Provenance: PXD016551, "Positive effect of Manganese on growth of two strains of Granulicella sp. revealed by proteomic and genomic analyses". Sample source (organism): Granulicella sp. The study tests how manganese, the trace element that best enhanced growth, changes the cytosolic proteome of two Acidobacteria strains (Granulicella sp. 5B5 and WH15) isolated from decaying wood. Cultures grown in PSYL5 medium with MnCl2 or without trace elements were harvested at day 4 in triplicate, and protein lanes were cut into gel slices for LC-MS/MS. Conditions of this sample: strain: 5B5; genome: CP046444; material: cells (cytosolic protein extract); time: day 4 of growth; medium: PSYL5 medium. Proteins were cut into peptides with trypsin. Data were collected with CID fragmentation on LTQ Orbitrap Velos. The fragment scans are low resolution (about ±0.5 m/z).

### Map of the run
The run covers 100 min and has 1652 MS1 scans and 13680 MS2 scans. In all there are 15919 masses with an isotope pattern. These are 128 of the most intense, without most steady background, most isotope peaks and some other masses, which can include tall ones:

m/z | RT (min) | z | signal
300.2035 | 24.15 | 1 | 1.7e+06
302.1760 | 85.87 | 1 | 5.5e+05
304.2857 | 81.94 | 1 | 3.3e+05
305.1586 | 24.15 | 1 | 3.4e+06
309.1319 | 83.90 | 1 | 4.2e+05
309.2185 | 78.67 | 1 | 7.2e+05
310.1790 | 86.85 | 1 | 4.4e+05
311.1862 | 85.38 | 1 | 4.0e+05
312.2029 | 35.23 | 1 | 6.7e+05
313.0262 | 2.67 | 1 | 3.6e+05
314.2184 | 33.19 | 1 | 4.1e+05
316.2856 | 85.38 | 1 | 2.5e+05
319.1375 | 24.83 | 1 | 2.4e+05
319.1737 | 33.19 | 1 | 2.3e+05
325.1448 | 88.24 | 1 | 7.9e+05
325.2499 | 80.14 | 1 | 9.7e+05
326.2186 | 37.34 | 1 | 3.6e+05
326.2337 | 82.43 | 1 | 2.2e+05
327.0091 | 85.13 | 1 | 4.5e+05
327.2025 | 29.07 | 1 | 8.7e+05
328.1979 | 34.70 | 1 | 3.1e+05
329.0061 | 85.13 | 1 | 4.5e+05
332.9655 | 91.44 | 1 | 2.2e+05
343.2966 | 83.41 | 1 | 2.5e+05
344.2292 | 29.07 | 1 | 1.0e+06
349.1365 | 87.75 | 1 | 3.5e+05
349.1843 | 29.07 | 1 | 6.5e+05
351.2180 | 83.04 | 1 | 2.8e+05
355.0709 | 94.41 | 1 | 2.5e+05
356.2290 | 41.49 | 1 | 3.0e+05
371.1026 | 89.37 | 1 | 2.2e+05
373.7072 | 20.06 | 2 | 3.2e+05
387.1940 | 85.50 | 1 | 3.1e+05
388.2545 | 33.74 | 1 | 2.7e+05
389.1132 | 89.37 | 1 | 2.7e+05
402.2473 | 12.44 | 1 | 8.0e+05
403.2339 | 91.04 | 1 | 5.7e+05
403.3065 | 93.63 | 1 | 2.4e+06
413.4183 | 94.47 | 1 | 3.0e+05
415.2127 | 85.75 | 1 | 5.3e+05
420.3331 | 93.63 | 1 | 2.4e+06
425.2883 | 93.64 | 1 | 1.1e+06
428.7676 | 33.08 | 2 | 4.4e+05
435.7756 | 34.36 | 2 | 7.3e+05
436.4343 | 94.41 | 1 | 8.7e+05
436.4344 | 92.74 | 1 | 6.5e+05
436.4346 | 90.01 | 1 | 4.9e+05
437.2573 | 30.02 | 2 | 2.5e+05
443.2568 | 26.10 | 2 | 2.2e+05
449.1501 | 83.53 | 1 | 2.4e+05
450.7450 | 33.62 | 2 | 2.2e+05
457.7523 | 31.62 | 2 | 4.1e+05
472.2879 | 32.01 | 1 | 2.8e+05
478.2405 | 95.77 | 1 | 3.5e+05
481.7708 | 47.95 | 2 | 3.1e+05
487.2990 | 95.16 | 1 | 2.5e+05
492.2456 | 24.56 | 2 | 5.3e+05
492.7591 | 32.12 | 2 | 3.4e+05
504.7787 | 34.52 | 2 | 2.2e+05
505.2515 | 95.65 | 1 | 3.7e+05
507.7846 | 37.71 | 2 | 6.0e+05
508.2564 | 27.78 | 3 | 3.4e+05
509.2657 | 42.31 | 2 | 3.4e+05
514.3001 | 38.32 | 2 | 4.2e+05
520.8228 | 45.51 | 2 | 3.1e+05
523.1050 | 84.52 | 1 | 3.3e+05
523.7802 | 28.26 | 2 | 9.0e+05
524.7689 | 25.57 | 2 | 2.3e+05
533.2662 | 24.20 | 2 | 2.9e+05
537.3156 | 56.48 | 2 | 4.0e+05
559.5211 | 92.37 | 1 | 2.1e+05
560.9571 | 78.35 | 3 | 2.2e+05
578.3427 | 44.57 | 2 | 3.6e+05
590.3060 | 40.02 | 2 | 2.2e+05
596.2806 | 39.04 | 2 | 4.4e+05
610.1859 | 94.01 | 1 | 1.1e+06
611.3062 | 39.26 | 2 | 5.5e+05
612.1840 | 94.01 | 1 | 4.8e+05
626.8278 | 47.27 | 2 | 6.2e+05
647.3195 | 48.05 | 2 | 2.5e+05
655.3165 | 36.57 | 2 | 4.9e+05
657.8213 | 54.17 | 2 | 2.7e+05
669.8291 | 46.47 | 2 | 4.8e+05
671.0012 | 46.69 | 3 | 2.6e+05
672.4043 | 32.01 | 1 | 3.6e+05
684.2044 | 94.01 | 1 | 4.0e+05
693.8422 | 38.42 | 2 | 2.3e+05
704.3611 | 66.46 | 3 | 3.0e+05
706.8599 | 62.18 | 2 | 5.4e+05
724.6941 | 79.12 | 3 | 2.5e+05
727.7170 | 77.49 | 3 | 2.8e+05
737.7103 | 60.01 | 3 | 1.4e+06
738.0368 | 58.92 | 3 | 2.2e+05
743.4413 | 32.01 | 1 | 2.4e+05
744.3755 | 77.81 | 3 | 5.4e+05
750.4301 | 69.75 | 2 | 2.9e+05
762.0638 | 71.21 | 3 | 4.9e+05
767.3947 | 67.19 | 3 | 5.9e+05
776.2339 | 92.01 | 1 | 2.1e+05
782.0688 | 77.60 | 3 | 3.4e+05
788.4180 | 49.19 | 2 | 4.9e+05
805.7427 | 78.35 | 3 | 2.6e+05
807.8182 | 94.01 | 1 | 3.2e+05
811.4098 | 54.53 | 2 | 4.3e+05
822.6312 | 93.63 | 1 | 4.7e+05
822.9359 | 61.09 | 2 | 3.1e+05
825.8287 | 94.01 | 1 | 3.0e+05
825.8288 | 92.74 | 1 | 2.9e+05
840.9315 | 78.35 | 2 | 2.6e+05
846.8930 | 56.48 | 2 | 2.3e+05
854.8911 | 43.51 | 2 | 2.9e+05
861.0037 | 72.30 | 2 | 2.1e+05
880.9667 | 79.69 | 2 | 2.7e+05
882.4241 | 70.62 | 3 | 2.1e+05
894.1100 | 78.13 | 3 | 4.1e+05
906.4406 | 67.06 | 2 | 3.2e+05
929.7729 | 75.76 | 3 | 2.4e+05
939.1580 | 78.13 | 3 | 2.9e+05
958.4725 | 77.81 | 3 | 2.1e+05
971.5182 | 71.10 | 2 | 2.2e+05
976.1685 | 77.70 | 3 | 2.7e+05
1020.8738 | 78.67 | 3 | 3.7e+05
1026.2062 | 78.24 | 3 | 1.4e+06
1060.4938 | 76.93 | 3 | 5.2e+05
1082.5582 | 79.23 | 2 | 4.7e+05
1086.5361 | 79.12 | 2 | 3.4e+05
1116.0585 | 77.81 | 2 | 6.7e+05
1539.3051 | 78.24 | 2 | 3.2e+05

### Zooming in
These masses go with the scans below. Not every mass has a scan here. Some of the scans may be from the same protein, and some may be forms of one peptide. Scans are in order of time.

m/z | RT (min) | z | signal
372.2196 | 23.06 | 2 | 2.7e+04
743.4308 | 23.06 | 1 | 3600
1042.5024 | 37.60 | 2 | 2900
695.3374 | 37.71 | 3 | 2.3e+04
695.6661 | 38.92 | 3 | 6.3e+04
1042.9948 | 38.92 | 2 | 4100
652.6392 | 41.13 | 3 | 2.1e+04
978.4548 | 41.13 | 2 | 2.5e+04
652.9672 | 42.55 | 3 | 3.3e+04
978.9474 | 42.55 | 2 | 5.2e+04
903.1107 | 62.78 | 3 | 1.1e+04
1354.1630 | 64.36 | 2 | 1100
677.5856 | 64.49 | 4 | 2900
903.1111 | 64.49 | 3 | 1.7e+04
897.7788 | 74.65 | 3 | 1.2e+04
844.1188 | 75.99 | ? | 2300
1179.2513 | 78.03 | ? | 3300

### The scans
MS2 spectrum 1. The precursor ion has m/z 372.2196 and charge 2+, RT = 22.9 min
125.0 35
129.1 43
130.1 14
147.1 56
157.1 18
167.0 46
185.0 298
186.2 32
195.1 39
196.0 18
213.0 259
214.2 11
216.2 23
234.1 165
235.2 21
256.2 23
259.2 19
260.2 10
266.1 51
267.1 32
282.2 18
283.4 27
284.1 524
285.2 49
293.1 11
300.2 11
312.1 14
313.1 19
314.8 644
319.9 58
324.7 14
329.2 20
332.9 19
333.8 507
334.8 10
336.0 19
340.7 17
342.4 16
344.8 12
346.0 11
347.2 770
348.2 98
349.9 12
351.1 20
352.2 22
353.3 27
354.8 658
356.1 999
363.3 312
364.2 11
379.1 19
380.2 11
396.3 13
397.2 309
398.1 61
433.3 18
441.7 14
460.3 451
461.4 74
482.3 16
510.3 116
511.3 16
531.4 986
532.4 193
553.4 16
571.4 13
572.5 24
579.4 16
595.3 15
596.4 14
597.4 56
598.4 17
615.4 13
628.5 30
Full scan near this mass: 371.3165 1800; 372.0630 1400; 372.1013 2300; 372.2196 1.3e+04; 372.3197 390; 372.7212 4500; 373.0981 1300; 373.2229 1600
Leading candidate: DPAIISK, 0.99
Source protein: DNA-directed RNA polymerase subunit beta' (rpoC, A0A4Q0T5L3, Granulicella sibirica)
Identified fragments:
129.1: y1-H2O
147.1: y1
185.0: a2
195.1: b2-H2O
213.0: b2
216.2: y2-H2O
234.1: y2
256.2: a3
266.1: b3-H2O
284.1: b3
314.8: y6²⁺
347.2: y3
363.3: prec-H2O²⁺
397.2: b4
398.1: b4 isotope
460.3: y4
461.4: y4 isotope
510.3: b5
511.3: b5 isotope
531.4: y5
532.4: y5 isotope
597.4: b6
598.4: b6 isotope
628.5: y6

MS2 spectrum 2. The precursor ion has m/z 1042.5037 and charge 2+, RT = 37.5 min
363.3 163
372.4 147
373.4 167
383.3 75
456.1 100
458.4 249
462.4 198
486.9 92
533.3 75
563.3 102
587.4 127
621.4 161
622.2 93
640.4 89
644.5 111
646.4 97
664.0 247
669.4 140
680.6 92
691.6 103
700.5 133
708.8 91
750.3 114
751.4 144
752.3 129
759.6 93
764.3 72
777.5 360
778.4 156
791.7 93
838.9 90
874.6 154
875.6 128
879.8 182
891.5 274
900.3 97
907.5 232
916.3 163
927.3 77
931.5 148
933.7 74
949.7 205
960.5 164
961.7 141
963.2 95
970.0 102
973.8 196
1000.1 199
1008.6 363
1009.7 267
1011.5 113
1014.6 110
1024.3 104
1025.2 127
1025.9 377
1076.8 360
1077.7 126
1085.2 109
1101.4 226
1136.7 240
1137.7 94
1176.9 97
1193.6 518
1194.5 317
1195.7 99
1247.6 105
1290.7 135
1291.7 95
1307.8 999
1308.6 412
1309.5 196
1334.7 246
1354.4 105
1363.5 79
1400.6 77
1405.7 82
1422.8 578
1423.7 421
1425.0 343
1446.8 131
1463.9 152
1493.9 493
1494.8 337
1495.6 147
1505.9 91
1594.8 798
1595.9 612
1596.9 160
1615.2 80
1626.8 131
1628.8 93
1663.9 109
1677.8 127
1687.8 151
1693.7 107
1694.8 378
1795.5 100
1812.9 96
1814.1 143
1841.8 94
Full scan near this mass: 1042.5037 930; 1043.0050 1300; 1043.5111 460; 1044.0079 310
Leading candidate: KVYVTADNGQEEEYSVPR, 0.99
Source protein: DNA-directed RNA polymerase subunit beta' (rpoC, A0A4Q0T5L3, Granulicella sibirica)
Identified fragments:
363.3: a3
458.4: y4
462.4: a4
621.4: y5
644.5: b6-H2O
759.6: b7-H2O
777.5: b7
778.4: b7 isotope
874.6: b8-NH3
891.5: b8
931.5: b9-NH3
1008.6: y8
1009.7: y8 isotope
1076.8: b10
1077.7: b10 isotope
1136.7: y9
1137.7: y9 isotope
1193.6: y10
1194.5: y10 isotope
1307.8: y11
1308.6: y11 isotope
1334.7: b12
1405.7: y12-NH3
1422.8: y12
1423.7: y12 isotope
1446.8: b13-NH3
1463.9: b13
1493.9: y13
1494.8: y13 isotope
1594.8: y14
1595.9: y14 isotope
1626.8: b14
1812.9: b16

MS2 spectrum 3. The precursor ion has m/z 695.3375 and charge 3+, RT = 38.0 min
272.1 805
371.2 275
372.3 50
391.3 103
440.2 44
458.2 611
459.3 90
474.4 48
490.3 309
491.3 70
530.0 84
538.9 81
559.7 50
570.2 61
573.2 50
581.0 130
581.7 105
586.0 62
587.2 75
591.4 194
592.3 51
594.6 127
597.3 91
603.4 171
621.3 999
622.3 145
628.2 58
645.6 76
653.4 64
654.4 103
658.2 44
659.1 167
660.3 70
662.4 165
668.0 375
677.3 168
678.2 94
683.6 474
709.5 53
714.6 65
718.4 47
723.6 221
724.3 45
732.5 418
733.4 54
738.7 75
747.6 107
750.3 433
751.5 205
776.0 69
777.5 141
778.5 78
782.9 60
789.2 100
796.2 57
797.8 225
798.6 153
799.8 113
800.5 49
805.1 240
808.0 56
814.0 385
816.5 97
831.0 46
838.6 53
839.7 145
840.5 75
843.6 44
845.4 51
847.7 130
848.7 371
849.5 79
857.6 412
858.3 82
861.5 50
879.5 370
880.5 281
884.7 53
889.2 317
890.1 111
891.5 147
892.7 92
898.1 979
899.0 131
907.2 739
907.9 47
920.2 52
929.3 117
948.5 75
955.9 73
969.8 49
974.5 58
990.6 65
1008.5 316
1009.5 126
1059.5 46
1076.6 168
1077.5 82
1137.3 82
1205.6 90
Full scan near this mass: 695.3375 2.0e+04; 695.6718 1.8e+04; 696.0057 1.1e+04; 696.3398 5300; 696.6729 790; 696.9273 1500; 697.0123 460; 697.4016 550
The same neutral mass as scan 2, at another charge and at about the same time. Recurring here: that scan's b7, b8, b10, y4, y5 and y8.
Leading candidate: KVYVTADNGQEEEYSVPR, 0.99
Source protein: DNA-directed RNA polymerase subunit beta' (rpoC, A0A4Q0T5L3, Granulicella sibirica)
Identified fragments:
272.1: y2
371.2: y3
372.3: y3 isotope
391.3: b3
458.2: y4
459.3: y4 isotope
490.3: b4
491.3: b4 isotope
538.9: b10²⁺
591.4: b5
592.3: b5 isotope
597.3: y10²⁺
603.4: b11²⁺ or y5-H2O
621.3: y5
622.3: y5 isotope
654.4: y11²⁺
662.4: b6
668.0: b12²⁺
732.5: b13²⁺
747.6: y13²⁺
750.3: y6
751.5: y6 isotope
777.5: b7
778.5: b7 isotope
797.8: y14²⁺
805.1: b14-H2O²⁺
814.0: b14²⁺
847.7: y15²⁺
857.6: b15²⁺
861.5: y7-H2O
879.5: y7
891.5: b8
898.1: b16-H2O²⁺
907.2: b16²⁺
929.3: y16²⁺
948.5: b9
1008.5: y8
1009.5: y8 isotope
1059.5: b10-NH3
1076.6: b10
1077.5: b10 isotope
1205.6: b11

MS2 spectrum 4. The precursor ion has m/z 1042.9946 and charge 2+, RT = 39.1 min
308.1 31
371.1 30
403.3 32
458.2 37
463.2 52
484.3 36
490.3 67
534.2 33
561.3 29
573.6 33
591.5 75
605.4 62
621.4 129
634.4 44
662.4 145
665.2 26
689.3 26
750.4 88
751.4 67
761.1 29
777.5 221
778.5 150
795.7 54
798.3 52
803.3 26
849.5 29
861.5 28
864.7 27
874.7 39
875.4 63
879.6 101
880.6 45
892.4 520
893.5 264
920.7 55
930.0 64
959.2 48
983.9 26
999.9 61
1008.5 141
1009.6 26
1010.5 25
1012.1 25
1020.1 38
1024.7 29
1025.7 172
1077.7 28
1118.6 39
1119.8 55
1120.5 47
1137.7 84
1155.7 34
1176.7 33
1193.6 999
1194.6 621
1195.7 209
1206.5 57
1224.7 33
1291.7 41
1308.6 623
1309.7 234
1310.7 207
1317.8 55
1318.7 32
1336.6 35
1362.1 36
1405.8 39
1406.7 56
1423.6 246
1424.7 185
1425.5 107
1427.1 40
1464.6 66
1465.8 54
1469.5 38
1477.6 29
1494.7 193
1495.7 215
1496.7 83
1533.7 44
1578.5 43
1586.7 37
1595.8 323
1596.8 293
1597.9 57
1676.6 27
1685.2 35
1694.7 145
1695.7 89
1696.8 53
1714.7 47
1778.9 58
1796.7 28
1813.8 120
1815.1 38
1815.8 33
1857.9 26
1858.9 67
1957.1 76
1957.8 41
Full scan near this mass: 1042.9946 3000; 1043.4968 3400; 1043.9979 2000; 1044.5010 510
Relative to scan 2, this peptide measures about 0.98 Da heavier. Recurring here: scan 2's b7, y4, y5, y8 and y10.
Leading candidate: KVYVTADN(deam)GQEEEYSVPR, 0.99
Source protein: DNA-directed RNA polymerase subunit beta' (rpoC, A0A4Q0T5L3, Granulicella sibirica)
Identified fragments:
371.1: y3
458.2: y4
490.3: b4
591.5: b5
621.4: y5
634.4: a6
662.4: b6
750.4: y6
777.5: b7
861.5: y7-H2O
875.4: b8-NH3
879.6: y7
880.6: y7 isotope
892.4: b8
893.5: b8 isotope
1008.5: y8
1009.6: y8 isotope
1118.6: y9-H2O
1193.6: y10
1194.6: y10 isotope
1206.5: b11
1291.7: y11-NH3
1308.6: y11
1309.7: y11 isotope
1423.6: y12
1424.7: y12 isotope
1464.6: b13
1465.8: b13 isotope
1477.6: y13-NH3
1494.7: y13
1495.7: y13 isotope
1595.8: y14
1596.8: y14 isotope
1694.7: y15
1695.7: y15 isotope
1714.7: b15
1813.8: b16
1857.9: y16

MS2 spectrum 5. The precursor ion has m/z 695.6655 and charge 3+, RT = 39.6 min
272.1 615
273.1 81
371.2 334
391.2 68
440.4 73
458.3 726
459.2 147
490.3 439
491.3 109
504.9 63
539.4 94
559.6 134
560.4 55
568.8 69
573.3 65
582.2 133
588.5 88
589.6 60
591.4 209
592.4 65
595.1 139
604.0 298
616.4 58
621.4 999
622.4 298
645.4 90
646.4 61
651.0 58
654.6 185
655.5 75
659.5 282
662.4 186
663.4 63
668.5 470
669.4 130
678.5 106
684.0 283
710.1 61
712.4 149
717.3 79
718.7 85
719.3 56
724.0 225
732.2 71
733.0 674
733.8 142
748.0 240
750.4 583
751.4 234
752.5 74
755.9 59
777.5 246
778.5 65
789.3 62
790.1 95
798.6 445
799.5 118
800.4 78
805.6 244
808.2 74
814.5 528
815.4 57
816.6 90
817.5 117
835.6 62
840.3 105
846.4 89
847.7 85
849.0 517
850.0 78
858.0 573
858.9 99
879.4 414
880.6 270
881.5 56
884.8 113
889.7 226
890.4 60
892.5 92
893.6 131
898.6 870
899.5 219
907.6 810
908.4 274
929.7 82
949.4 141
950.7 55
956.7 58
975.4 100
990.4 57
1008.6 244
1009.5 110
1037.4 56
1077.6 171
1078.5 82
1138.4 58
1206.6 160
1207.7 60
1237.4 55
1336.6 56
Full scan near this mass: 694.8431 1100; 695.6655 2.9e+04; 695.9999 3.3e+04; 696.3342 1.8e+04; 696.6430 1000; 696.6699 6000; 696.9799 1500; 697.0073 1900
The same neutral mass as scan 4, at another charge. Recurring here: that scan's b8, b11, y3, y4, y5, y6, y7 and y8.
Leading candidate: KVYVTADN(deam)GQEEEYSVPR, 0.98
Source protein: DNA-directed RNA polymerase subunit beta' (rpoC, A0A4Q0T5L3, Granulicella sibirica)
Identified fragments:
272.1: y2
371.2: y3
391.2: b3
458.3: y4
459.2: y4 isotope
490.3: b4
491.3: b4 isotope
504.9: y8²⁺
539.4: b10²⁺
568.8: y9²⁺
573.3: b5-H2O
591.4: b5
592.4: b5 isotope
604.0: b11²⁺
621.4: y5
622.4: y5 isotope
645.4: b6-NH3
659.5: b12-H2O²⁺
662.4: b6
663.4: b6 isotope
668.5: b12²⁺
712.4: y12²⁺
724.0: b13-H2O²⁺
733.0: b13²⁺
748.0: y13²⁺
750.4: y6
751.4: y6 isotope
777.5: b7
778.5: b7 isotope
798.6: y14²⁺
814.5: b14²⁺
849.0: b15-H2O²⁺
858.0: b15²⁺
879.4: y7
880.6: y7 isotope
892.5: b8
898.6: b16-H2O²⁺
907.6: b16²⁺
929.7: y16²⁺
949.4: b9
990.4: y8-H2O
1008.6: y8
1009.5: y8 isotope
1077.6: b10
1078.5: b10 isotope
1206.6: b11
1207.7: b11 isotope

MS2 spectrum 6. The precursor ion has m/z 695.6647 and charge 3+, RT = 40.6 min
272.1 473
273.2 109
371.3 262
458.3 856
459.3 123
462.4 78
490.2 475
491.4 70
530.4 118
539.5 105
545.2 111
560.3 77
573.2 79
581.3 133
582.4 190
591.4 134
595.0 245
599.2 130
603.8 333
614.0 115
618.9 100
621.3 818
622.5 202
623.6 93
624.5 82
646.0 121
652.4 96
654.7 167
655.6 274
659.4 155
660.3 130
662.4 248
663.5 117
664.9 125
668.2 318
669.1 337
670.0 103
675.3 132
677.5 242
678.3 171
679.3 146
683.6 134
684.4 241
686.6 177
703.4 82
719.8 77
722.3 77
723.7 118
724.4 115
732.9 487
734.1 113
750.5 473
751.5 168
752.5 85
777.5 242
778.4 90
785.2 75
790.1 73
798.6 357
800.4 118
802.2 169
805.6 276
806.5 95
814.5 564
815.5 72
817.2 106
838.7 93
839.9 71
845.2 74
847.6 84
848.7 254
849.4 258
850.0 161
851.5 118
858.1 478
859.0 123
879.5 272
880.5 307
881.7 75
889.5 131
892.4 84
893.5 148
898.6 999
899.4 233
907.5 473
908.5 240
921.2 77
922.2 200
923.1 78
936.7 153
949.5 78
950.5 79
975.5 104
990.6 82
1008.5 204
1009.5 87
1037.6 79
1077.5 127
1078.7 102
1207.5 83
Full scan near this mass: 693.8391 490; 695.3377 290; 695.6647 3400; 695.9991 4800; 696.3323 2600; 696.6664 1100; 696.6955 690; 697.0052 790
The same neutral mass as scan 4, in a different charge state, but 2 min later. The peaks in common include that scan's b7, b8, y3, y4, y5, y6, y7 and y8.
Leading candidate: KVYVTADN(deam)GQEEEYSVPR, 0.95
Source protein: DNA-directed RNA polymerase subunit beta' (rpoC, A0A4Q0T5L3, Granulicella sibirica)
Identified fragments:
272.1: y2
371.3: y3
458.3: y4
459.3: y4 isotope
462.4: a4
490.2: b4
491.4: b4 isotope
539.5: b10²⁺
591.4: b5
603.8: b11²⁺
621.3: y5
622.5: y5 isotope
654.7: y11²⁺
662.4: b6
663.5: b6 isotope
668.2: b12²⁺
732.9: b13²⁺
750.5: y6
751.5: y6 isotope
777.5: b7
778.4: b7 isotope
798.6: y14²⁺
814.5: b14²⁺
858.1: b15²⁺
879.5: y7
892.4: b8
898.6: b16-H2O²⁺
907.5: b16²⁺
949.5: b9
1008.5: y8
1009.5: y8 isotope
1077.5: b10

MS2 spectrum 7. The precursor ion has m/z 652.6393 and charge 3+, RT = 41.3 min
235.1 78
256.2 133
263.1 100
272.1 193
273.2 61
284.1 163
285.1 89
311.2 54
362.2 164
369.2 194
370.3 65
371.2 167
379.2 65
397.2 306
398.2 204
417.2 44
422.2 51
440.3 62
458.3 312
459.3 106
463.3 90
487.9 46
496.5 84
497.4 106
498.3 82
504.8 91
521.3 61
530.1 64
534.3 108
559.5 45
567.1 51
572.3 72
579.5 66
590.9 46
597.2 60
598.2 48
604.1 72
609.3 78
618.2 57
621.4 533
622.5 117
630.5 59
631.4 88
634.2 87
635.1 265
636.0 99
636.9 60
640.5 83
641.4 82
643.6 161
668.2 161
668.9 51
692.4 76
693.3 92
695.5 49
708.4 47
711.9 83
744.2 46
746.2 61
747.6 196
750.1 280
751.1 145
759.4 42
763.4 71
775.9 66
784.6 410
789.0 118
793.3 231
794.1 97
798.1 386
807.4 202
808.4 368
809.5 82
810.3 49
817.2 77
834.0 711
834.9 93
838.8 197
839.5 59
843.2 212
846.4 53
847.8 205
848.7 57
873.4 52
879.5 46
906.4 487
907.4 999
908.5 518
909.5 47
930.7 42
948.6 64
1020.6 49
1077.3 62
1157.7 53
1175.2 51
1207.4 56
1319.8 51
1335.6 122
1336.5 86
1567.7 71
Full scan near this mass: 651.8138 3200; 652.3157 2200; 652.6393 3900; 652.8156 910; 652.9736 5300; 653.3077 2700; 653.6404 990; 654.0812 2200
Against scan 3, this peptide measures about 128.09 Da lighter. The peaks in common include that scan's y3, y4, y5, y7, y10²⁺, y13²⁺, y14²⁺ and y15²⁺. Shifted by that mass: scan 3's b3 to 263.1 (b2 here), b4 to 362.2 (b3 here), b5 to 463.3 (b4 here), b6 to 534.3 (b5 here), b8 to 763.4 (b7 here).
Leading candidate: VYVTADNGQEEEYSVPR, 0.99
Source protein: DNA-directed RNA polymerase subunit beta' (rpoC, A0A4Q0T5L3, Granulicella sibirica)
Identified fragments:
235.1: a2
263.1: b2
272.1: y2
311.2: y5²⁺
362.2: b3
371.2: y3
458.3: y4
459.3: y4 isotope
463.3: b4
504.8: y8²⁺
534.3: b5
597.2: y10²⁺
621.4: y5
622.5: y5 isotope
631.4: b6-H2O
668.2: b12²⁺
711.9: y12²⁺
746.2: b7-NH3
747.6: y13²⁺
750.1: b13²⁺
763.4: b7
784.6: b14-H2O²⁺
789.0: y14-H2O²⁺
793.3: b14²⁺
798.1: y14²⁺
834.0: b15-H2O²⁺
843.2: b15²⁺
847.8: y15²⁺
879.5: y7
1335.6: b12
1336.5: b12 isotope
1567.7: b14-H2O

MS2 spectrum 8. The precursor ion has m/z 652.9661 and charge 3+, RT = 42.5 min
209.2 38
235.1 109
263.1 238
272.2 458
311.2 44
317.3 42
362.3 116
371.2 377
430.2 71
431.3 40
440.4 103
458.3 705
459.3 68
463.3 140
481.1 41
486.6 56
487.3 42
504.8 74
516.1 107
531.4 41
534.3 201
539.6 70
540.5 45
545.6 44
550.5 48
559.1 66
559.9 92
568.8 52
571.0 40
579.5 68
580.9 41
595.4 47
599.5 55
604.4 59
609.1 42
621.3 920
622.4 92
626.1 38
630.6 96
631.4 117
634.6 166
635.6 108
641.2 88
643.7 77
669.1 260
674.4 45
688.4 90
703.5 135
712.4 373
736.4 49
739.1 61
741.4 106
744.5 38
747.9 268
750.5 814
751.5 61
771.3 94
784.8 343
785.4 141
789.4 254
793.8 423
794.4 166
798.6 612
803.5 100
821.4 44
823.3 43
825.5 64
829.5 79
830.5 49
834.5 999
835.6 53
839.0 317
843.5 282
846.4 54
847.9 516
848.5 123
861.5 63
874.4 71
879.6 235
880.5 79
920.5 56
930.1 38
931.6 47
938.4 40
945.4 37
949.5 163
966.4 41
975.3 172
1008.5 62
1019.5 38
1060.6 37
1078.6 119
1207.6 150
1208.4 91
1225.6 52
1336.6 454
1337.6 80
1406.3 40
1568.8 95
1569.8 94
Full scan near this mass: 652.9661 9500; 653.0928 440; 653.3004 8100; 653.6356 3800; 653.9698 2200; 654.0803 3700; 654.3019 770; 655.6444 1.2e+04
Compared with scan 7, this peptide measures about 0.98 Da heavier. Shared peaks include that scan's y3, y4, y5, y5²⁺, y7, y8²⁺, y13²⁺ and y15²⁺.
Leading candidate: VYVTADN(deam)GQEEEYSVPR, 0.95
Source protein: DNA-directed RNA polymerase subunit beta' (rpoC, A0A4Q0T5L3, Granulicella sibirica)
Identified fragments:
235.1: a2
263.1: b2
272.2: y2
311.2: y5²⁺
362.3: b3
371.2: y3
440.4: y7²⁺ or y4-H2O
458.3: y4
459.3: y4 isotope
463.3: b4
504.8: y8²⁺
534.3: b5
559.9: y9-H2O²⁺
568.8: y9²⁺
621.3: y5
622.4: y5 isotope
631.4: b6-H2O
669.1: b12²⁺
703.5: y12-H2O²⁺
712.4: y12²⁺
741.4: b13-H2O²⁺
747.9: y13²⁺
750.5: y6 or b13²⁺
784.8: b14-H2O²⁺
789.4: y14-H2O²⁺
793.8: b14²⁺
798.6: y14²⁺
803.5: b8-H2O
821.4: b8
834.5: b15-H2O²⁺
839.0: y15-H2O²⁺
843.5: b15²⁺
847.9: y15²⁺
861.5: y7-H2O
879.6: y7
880.5: y7 isotope
949.5: b9
1008.5: y8
1060.6: b10-H2O
1078.6: b10
1207.6: b11
1208.4: b11 isotope
1336.6: b12
1337.6: b12 isotope

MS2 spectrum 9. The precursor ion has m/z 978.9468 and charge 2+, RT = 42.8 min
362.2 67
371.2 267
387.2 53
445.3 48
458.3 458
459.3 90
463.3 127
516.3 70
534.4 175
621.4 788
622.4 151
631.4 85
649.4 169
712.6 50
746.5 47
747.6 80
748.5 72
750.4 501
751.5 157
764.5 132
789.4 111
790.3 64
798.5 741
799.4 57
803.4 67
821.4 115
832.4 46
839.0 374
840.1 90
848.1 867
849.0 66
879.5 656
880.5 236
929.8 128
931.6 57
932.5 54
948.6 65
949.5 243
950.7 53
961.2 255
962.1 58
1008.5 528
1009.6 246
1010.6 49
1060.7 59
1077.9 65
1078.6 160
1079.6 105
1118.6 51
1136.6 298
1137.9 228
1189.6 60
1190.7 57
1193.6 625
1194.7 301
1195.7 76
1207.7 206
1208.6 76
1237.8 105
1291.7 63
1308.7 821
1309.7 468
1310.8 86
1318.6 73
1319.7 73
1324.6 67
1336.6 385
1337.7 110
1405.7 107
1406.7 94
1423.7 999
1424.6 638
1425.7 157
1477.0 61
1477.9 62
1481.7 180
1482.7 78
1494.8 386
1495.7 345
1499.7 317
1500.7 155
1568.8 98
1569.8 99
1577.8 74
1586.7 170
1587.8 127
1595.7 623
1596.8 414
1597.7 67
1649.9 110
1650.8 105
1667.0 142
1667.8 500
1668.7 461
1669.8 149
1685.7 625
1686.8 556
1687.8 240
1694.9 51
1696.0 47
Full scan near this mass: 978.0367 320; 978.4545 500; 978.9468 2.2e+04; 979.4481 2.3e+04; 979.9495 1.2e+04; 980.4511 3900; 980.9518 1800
The same neutral mass as scan 8, at another charge and at about the same time. The peaks in common include that scan's y3, y4, y5, y7, y8, y12²⁺, y14²⁺ and y15²⁺.
Leading candidate: VYVTADN(deam)GQEEEYSVPR, 0.99
Source protein: DNA-directed RNA polymerase subunit beta' (rpoC, A0A4Q0T5L3, Granulicella sibirica)
Identified fragments:
362.2: b3
371.2: y3
445.3: b4-H2O
458.3: y4
459.3: y4 isotope
463.3: b4
516.3: b5-H2O
534.4: b5
621.4: y5
622.4: y5 isotope
631.4: b6-H2O
649.4: b6
712.6: y12²⁺
746.5: b7-H2O
750.4: y6
751.5: y6 isotope
764.5: b7
789.4: y14-H2O²⁺
798.5: y14²⁺
803.4: b8-H2O
821.4: b8
848.1: y15²⁺
879.5: y7
880.5: y7 isotope
929.8: y16²⁺
931.6: b9-H2O
949.5: b9
950.7: b9 isotope
1008.5: y8
1009.6: y8 isotope
1078.6: b10
1079.6: b10 isotope
1118.6: y9-H2O
1136.6: y9
1189.6: b11-H2O
1193.6: y10
1194.7: y10 isotope
1207.7: b11
1208.6: b11 isotope
1291.7: y11-NH3
1308.7: y11
1309.7: y11 isotope
1318.6: b12-H2O
1319.7: b12-NH3
1336.6: b12
1337.7: b12 isotope
1405.7: y12-H2O
1406.7: y12-H2O isotope
1423.7: y12
1424.6: y12 isotope
1481.7: b13-H2O
1494.8: y13
1495.7: y13 isotope
1499.7: b13
1500.7: b13 isotope
1577.8: y14-H2O
1586.7: b14
1587.8: b14 isotope
1595.7: y14
1596.8: y14 isotope
1667.8: b15-H2O
1668.7: b15-H2O isotope
1685.7: b15
1686.8: b15 isotope
1694.9: y15
1696.0: y15 isotope

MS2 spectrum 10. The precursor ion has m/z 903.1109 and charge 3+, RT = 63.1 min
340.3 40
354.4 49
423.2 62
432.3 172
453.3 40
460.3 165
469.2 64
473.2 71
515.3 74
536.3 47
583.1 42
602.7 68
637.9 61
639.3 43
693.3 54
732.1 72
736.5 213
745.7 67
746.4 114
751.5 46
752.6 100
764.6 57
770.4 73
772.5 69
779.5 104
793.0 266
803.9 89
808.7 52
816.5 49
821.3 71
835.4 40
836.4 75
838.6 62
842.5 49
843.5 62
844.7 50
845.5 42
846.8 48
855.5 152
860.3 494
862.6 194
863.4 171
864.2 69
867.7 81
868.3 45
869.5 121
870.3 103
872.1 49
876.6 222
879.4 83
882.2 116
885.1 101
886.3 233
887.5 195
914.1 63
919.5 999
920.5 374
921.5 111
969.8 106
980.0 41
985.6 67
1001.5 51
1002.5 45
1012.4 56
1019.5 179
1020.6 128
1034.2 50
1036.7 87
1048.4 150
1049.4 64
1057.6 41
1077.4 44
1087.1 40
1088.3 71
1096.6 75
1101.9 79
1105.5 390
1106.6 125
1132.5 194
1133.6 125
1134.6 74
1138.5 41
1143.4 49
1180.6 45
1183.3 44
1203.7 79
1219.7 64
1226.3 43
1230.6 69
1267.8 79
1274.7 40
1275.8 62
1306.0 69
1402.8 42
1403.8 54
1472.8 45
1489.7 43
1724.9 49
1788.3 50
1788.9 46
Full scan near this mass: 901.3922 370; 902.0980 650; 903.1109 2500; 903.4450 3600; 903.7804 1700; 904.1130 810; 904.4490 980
Leading candidate: MVEM(ox)GEAVGVIAAQSIGEPGTQLTM(ox)R, 0.70; else M(ox)VEMGEAVGVIAAQSIGEPGTQLTM(ox)R, 0.25
Source protein: DNA-directed RNA polymerase subunit beta' (rpoC, A0A4Q0T5L3, Granulicella sibirica)
Identified fragments, taking the likeliest candidate:
423.2: y3
432.3: b8²⁺
460.3: y8²⁺
536.3: y4
637.9: b13²⁺
693.3: b6
736.5: b15-H2O²⁺
746.4: b7-H2O
779.5: y15-H2O²⁺
793.0: b16-H2O²⁺
919.5: y8
1001.5: b10-H2O
1019.5: b10
1020.6: b10 isotope
1048.4: y9
1049.4: y9 isotope
1105.5: y10
1106.6: y10 isotope
1132.5: b11
1133.6: b11 isotope
1203.7: b12
1274.7: b13
1402.8: b14
1489.7: b15
1788.9: b18

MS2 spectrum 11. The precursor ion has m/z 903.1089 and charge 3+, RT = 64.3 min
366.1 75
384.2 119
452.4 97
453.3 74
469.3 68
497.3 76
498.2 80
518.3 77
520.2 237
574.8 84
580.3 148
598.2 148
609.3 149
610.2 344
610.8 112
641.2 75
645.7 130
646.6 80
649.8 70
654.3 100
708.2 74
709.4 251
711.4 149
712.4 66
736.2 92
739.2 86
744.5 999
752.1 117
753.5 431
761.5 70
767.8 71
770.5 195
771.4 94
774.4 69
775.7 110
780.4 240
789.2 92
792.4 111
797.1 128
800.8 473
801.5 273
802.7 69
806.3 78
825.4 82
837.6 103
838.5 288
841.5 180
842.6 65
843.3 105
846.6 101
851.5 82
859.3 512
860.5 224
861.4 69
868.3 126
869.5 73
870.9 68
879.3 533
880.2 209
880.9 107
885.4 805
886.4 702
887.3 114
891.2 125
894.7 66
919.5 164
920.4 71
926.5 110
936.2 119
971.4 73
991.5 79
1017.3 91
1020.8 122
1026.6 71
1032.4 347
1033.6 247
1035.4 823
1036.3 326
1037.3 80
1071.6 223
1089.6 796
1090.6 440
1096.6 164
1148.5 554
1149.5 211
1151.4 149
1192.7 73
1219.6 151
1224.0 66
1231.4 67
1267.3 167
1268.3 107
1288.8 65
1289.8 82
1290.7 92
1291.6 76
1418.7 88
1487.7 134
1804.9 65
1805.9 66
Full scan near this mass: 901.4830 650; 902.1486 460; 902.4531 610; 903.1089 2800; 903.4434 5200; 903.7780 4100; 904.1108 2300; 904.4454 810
Leading candidate: M(ox)VEM(ox)GEAVGVIAAQSIGEPGTQLTMR, 0.99
Source protein: DNA-directed RNA polymerase subunit beta' (rpoC, A0A4Q0T5L3, Granulicella sibirica)
Identified fragments:
452.4: y8²⁺
520.2: y4
574.8: b11²⁺
580.3: b5
645.7: b13²⁺ or y12²⁺
709.4: y13²⁺
744.5: b15-H2O²⁺
753.5: b15²⁺
780.4: y15²⁺ or b7
800.8: b16-H2O²⁺
806.3: y7
838.5: b17²⁺
879.3: b8
880.2: b8 isotope
1017.3: b10-H2O
1032.4: y9
1033.6: y9 isotope
1035.4: b10
1036.3: b10 isotope
1071.6: y10-H2O
1089.6: y10
1090.6: y10 isotope
1148.5: b11
1149.5: b11 isotope
1192.7: b24-H2O²⁺
1219.6: b12
1267.3: b25²⁺
1289.8: y12
1290.7: b13
1291.6: b13 isotope
1418.7: b14
1487.7: b15-H2O
1804.9: b18
1805.9: b18 isotope

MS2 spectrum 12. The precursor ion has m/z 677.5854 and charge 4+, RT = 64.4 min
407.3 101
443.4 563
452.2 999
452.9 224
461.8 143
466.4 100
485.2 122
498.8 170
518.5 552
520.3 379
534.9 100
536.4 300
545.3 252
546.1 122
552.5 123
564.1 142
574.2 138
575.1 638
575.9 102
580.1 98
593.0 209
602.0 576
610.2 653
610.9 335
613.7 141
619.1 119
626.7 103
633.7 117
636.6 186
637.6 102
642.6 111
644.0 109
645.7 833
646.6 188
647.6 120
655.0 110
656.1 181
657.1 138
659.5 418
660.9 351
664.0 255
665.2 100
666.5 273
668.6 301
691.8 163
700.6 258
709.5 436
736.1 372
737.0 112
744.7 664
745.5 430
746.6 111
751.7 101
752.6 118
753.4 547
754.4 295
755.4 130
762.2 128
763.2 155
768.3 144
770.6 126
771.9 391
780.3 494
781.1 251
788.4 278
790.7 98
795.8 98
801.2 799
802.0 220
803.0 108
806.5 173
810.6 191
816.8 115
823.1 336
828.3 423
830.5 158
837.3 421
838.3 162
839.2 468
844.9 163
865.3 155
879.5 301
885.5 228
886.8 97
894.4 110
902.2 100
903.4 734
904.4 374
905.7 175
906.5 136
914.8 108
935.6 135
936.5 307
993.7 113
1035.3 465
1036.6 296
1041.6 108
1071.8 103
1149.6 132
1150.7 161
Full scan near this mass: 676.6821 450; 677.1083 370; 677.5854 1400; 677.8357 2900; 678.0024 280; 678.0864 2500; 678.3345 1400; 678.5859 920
Same neutral mass as scan 11, at another charge and at about the same time. Recurring here: that scan's b8, b10, b15²⁺, y4 and y7.
Leading candidate: M(ox)VEM(ox)GEAVGVIAAQSIGEPGTQLTMR, 0.99
Source protein: DNA-directed RNA polymerase subunit beta' (rpoC, A0A4Q0T5L3, Granulicella sibirica)
Identified fragments:
407.3: y3
520.3: y4
645.7: b13²⁺ or y12²⁺
709.5: y13²⁺ or b6
744.7: y14²⁺ or b15-H2O²⁺
753.4: b15²⁺
780.3: b7 or y15²⁺
806.5: y7
837.3: y16²⁺
879.5: b8
886.8: y17²⁺
903.4: y8
904.4: y8 isotope
936.5: b9
1035.3: b10

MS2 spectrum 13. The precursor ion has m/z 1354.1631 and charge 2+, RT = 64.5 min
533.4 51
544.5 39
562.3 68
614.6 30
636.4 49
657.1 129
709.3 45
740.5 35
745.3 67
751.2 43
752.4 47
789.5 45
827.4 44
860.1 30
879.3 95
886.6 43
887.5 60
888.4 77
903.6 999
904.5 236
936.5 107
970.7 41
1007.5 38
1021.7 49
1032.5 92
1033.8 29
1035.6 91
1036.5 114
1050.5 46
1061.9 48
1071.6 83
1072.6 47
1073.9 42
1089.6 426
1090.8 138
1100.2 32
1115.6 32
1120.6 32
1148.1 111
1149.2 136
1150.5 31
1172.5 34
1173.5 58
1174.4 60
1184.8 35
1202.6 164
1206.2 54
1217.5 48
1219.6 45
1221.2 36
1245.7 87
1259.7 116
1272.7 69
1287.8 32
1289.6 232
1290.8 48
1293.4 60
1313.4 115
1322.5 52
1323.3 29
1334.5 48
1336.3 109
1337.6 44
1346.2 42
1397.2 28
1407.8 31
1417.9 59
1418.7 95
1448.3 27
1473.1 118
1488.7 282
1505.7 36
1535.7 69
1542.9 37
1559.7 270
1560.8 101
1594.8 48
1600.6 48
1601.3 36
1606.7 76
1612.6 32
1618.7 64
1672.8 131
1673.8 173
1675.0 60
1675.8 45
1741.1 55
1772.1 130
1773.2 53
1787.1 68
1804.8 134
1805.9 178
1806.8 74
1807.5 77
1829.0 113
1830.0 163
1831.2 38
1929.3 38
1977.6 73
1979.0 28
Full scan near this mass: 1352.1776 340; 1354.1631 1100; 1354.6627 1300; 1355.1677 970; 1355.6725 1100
The same neutral mass as scan 12, in a different charge state and at about the same time. Shared peaks include scan 12's b8, b9, b10 and y8.
Leading candidate: M(ox)VEM(ox)GEAVGVIAAQSIGEPGTQLTMR, 0.90
Source protein: DNA-directed RNA polymerase subunit beta' (rpoC, A0A4Q0T5L3, Granulicella sibirica)
Identified fragments:
562.3: b5-H2O
789.5: y7-NH3
879.3: b8
903.6: y8
904.5: y8 isotope
936.5: b9
1007.5: a10
1032.5: y9
1035.6: b10
1071.6: y10-H2O
1072.6: y10-H2O isotope
1089.6: y10
1202.6: y11
1219.6: b12
1289.6: y12
1290.8: y12 isotope
1418.7: b14
1488.7: y14
1505.7: b15
1559.7: y15
1560.8: y15 isotope
1618.7: b16
1672.8: y16
1675.8: b17
1772.1: y17
1773.2: y17 isotope
1804.8: b18
1805.9: b18 isotope
1829.0: y18

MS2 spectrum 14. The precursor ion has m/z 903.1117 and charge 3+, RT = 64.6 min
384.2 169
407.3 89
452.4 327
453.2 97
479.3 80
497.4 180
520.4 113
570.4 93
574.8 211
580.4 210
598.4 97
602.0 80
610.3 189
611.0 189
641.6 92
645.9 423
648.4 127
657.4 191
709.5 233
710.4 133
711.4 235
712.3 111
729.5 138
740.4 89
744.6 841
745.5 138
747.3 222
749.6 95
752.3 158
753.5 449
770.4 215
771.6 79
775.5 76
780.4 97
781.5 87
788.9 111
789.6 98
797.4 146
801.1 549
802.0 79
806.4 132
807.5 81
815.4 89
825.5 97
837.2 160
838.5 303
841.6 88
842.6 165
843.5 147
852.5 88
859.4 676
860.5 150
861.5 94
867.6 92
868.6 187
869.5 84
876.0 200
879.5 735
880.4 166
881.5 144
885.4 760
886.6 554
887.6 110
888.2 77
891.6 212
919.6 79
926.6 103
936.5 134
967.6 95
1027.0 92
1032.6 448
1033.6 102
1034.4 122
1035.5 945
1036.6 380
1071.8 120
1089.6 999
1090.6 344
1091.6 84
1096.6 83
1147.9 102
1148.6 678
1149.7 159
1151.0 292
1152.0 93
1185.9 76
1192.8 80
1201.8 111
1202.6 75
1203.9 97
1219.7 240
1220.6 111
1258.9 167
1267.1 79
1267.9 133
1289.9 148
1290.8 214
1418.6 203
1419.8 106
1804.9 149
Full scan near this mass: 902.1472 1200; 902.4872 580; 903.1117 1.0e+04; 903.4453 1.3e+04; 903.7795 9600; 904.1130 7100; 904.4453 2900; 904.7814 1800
The same neutral mass as scan 12, in a different charge state and at about the same time. Recurring here: that scan's b8, b9, b10, b15²⁺, y3, y4, y7 and y16²⁺.
Leading candidate: M(ox)VEM(ox)GEAVGVIAAQSIGEPGTQLTMR, 0.99
Source protein: DNA-directed RNA polymerase subunit beta' (rpoC, A0A4Q0T5L3, Granulicella sibirica)
Identified fragments:
407.3: y3
452.4: y8²⁺
520.4: y4
580.4: b5
602.0: y11²⁺
645.9: b13²⁺
648.4: y5
709.5: y13²⁺ or b6
744.6: b15-H2O²⁺ or y14²⁺
749.6: y6
753.5: b15²⁺
780.4: b7 or y15²⁺
801.1: b16-H2O²⁺
806.4: y7
807.5: y7 isotope
837.2: y16²⁺
838.5: b17²⁺
879.5: b8
880.4: b8 isotope
936.5: b9
1032.6: y9
1033.6: y9 isotope
1035.5: b10
1036.6: b10 isotope
1089.6: y10
1090.6: y10 isotope
1148.6: b11
1149.7: b11 isotope
1151.0: b23²⁺
1185.9: y11-NH3
1192.8: b24-H2O²⁺
1201.8: b24²⁺
1219.7: b12
1220.6: b12 isotope
1267.1: b25²⁺
1289.9: y12
1290.8: b13
1418.6: b14
1419.8: b14 isotope
1804.9: b18

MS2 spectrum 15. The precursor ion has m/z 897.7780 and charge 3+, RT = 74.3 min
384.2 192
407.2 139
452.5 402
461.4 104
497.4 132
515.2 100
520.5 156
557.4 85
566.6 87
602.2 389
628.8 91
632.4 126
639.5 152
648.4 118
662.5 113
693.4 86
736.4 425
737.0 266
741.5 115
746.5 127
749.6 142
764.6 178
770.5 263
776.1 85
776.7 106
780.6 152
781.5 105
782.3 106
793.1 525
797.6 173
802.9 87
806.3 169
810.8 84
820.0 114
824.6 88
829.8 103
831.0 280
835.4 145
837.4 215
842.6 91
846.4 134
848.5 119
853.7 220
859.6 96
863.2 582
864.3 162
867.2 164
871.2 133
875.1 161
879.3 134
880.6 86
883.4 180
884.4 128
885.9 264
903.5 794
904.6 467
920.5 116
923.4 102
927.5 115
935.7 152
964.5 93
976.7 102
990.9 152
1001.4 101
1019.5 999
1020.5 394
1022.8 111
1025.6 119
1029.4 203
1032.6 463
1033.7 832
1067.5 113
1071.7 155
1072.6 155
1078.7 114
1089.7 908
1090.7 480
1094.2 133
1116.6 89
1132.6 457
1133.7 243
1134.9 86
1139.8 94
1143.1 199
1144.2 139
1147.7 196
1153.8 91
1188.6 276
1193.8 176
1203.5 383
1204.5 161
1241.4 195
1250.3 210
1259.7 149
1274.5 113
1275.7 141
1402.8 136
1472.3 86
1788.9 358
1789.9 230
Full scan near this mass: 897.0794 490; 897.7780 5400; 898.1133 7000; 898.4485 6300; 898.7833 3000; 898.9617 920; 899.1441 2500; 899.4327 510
Against scan 11, the neutral mass is about 15.99 Da lighter. Recurring here: scan 11's y4, y8²⁺, y9 and y10. Moved by the same mass: that scan's b10 to 1019.5, b11 to 1132.6, b14 to 1402.8, b18 to 1788.9.
Leading candidate: MVEM(ox)GEAVGVIAAQSIGEPGTQLTMR, 0.80; else M(ox)VEMGEAVGVIAAQSIGEPGTQLTMR, 0.20
Source protein: DNA-directed RNA polymerase subunit beta' (rpoC, A0A4Q0T5L3, Granulicella sibirica)
Identified fragments, taking the likeliest candidate:
407.2: y3
452.5: y8²⁺
520.5: y4
648.4: y5
749.6: y6
780.6: y15²⁺
793.1: b16-H2O²⁺
835.4: a8
903.5: y8
904.6: y8 isotope
920.5: b9
964.5: y19²⁺
1019.5: b10
1020.5: b10 isotope
1022.8: b21²⁺
1032.6: y9
1072.6: y10-NH3
1089.7: y10
1090.7: y10 isotope
1132.6: b11
1133.7: b11 isotope
1143.1: b23²⁺
1193.8: b24²⁺
1250.3: b25-H2O²⁺
1402.8: b14
1788.9: b18
1789.9: b18 isotope

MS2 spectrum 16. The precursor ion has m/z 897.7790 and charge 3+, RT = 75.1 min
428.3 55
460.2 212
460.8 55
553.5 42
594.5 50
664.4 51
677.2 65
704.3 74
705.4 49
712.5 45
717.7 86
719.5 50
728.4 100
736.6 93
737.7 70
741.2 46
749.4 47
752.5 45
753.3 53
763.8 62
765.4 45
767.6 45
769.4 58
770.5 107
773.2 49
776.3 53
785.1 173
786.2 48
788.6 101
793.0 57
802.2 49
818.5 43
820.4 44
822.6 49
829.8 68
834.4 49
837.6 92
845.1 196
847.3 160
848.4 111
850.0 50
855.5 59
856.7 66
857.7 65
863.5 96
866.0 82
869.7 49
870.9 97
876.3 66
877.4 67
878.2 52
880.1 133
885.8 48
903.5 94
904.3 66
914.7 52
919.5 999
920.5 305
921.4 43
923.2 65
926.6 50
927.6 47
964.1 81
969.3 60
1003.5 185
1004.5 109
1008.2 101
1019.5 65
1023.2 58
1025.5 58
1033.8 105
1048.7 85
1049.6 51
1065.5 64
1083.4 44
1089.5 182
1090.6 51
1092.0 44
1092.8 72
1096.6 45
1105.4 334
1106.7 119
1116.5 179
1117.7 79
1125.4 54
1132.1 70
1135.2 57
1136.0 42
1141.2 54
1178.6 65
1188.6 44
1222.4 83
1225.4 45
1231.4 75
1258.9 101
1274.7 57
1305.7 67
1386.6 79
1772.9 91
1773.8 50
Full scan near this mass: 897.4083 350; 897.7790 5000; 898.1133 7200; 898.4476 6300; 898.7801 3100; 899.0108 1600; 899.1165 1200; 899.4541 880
Leading candidate: MVEMGEAVGVIAAQSIGEPGTQLTM(ox)R, 0.98
Source protein: DNA-directed RNA polymerase subunit beta' (rpoC, A0A4Q0T5L3, Granulicella sibirica)
Identified fragments:
460.2: y8²⁺
664.4: y5
677.2: b6
717.7: y13²⁺
728.4: b15-H2O²⁺
765.4: y6
785.1: b16-H2O²⁺
788.6: y15²⁺
845.1: y16²⁺
847.3: b8
848.4: b8 isotope
919.5: y8
920.5: y8 isotope
1003.5: b10
1004.5: b10 isotope
1008.2: y20²⁺
1048.7: y9
1049.6: y9 isotope
1105.4: y10
1116.5: b11
1117.7: b11 isotope
1135.2: b23²⁺
1231.4: y24²⁺
1258.9: b25²⁺ or b13
1305.7: y12
1386.6: b14
1772.9: b18
1773.8: b18 isotope

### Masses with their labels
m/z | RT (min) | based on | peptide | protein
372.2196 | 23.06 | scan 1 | DPAIISK | rpoC
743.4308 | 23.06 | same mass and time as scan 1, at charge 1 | DPAIISK | rpoC
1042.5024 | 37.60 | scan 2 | KVYVTADNGQEEEYSVPR | rpoC
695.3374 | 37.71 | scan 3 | KVYVTADNGQEEEYSVPR | rpoC
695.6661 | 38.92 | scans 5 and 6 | KVYVTADN(deam)GQEEEYSVPR | rpoC
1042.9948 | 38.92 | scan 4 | KVYVTADN(deam)GQEEEYSVPR | rpoC
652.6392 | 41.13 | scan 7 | VYVTADNGQEEEYSVPR | rpoC
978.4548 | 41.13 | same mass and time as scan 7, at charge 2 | VYVTADNGQEEEYSVPR | rpoC
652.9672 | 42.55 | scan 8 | VYVTADN(deam)GQEEEYSVPR | rpoC
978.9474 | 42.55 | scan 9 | VYVTADN(deam)GQEEEYSVPR | rpoC
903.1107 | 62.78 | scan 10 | MVEM(ox)GEAVGVIAAQSIGEPGTQLTM(ox)R (site uncertain) | rpoC
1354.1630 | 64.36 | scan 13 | M(ox)VEM(ox)GEAVGVIAAQSIGEPGTQLTMR | rpoC
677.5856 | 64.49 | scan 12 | M(ox)VEM(ox)GEAVGVIAAQSIGEPGTQLTMR | rpoC
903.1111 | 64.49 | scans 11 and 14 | M(ox)VEM(ox)GEAVGVIAAQSIGEPGTQLTMR | rpoC
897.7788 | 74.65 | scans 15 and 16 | MVEMGEAVGVIAAQSIGEPGTQLTM(ox)R | rpoC
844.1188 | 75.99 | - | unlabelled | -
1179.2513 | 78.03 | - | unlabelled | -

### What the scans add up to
- Scans 1, 2, 3, 4, 5, 6, 7, 8, 9, 10, 11, 12, 13, 14, 15 and 16: 4 peptides of DNA-directed RNA polymerase subunit beta' (rpoC, A0A4Q0T5L3, Granulicella sibirica). These scans cover residues 908-933, 1137-1143 and 1159-1176 of its 1396 residues.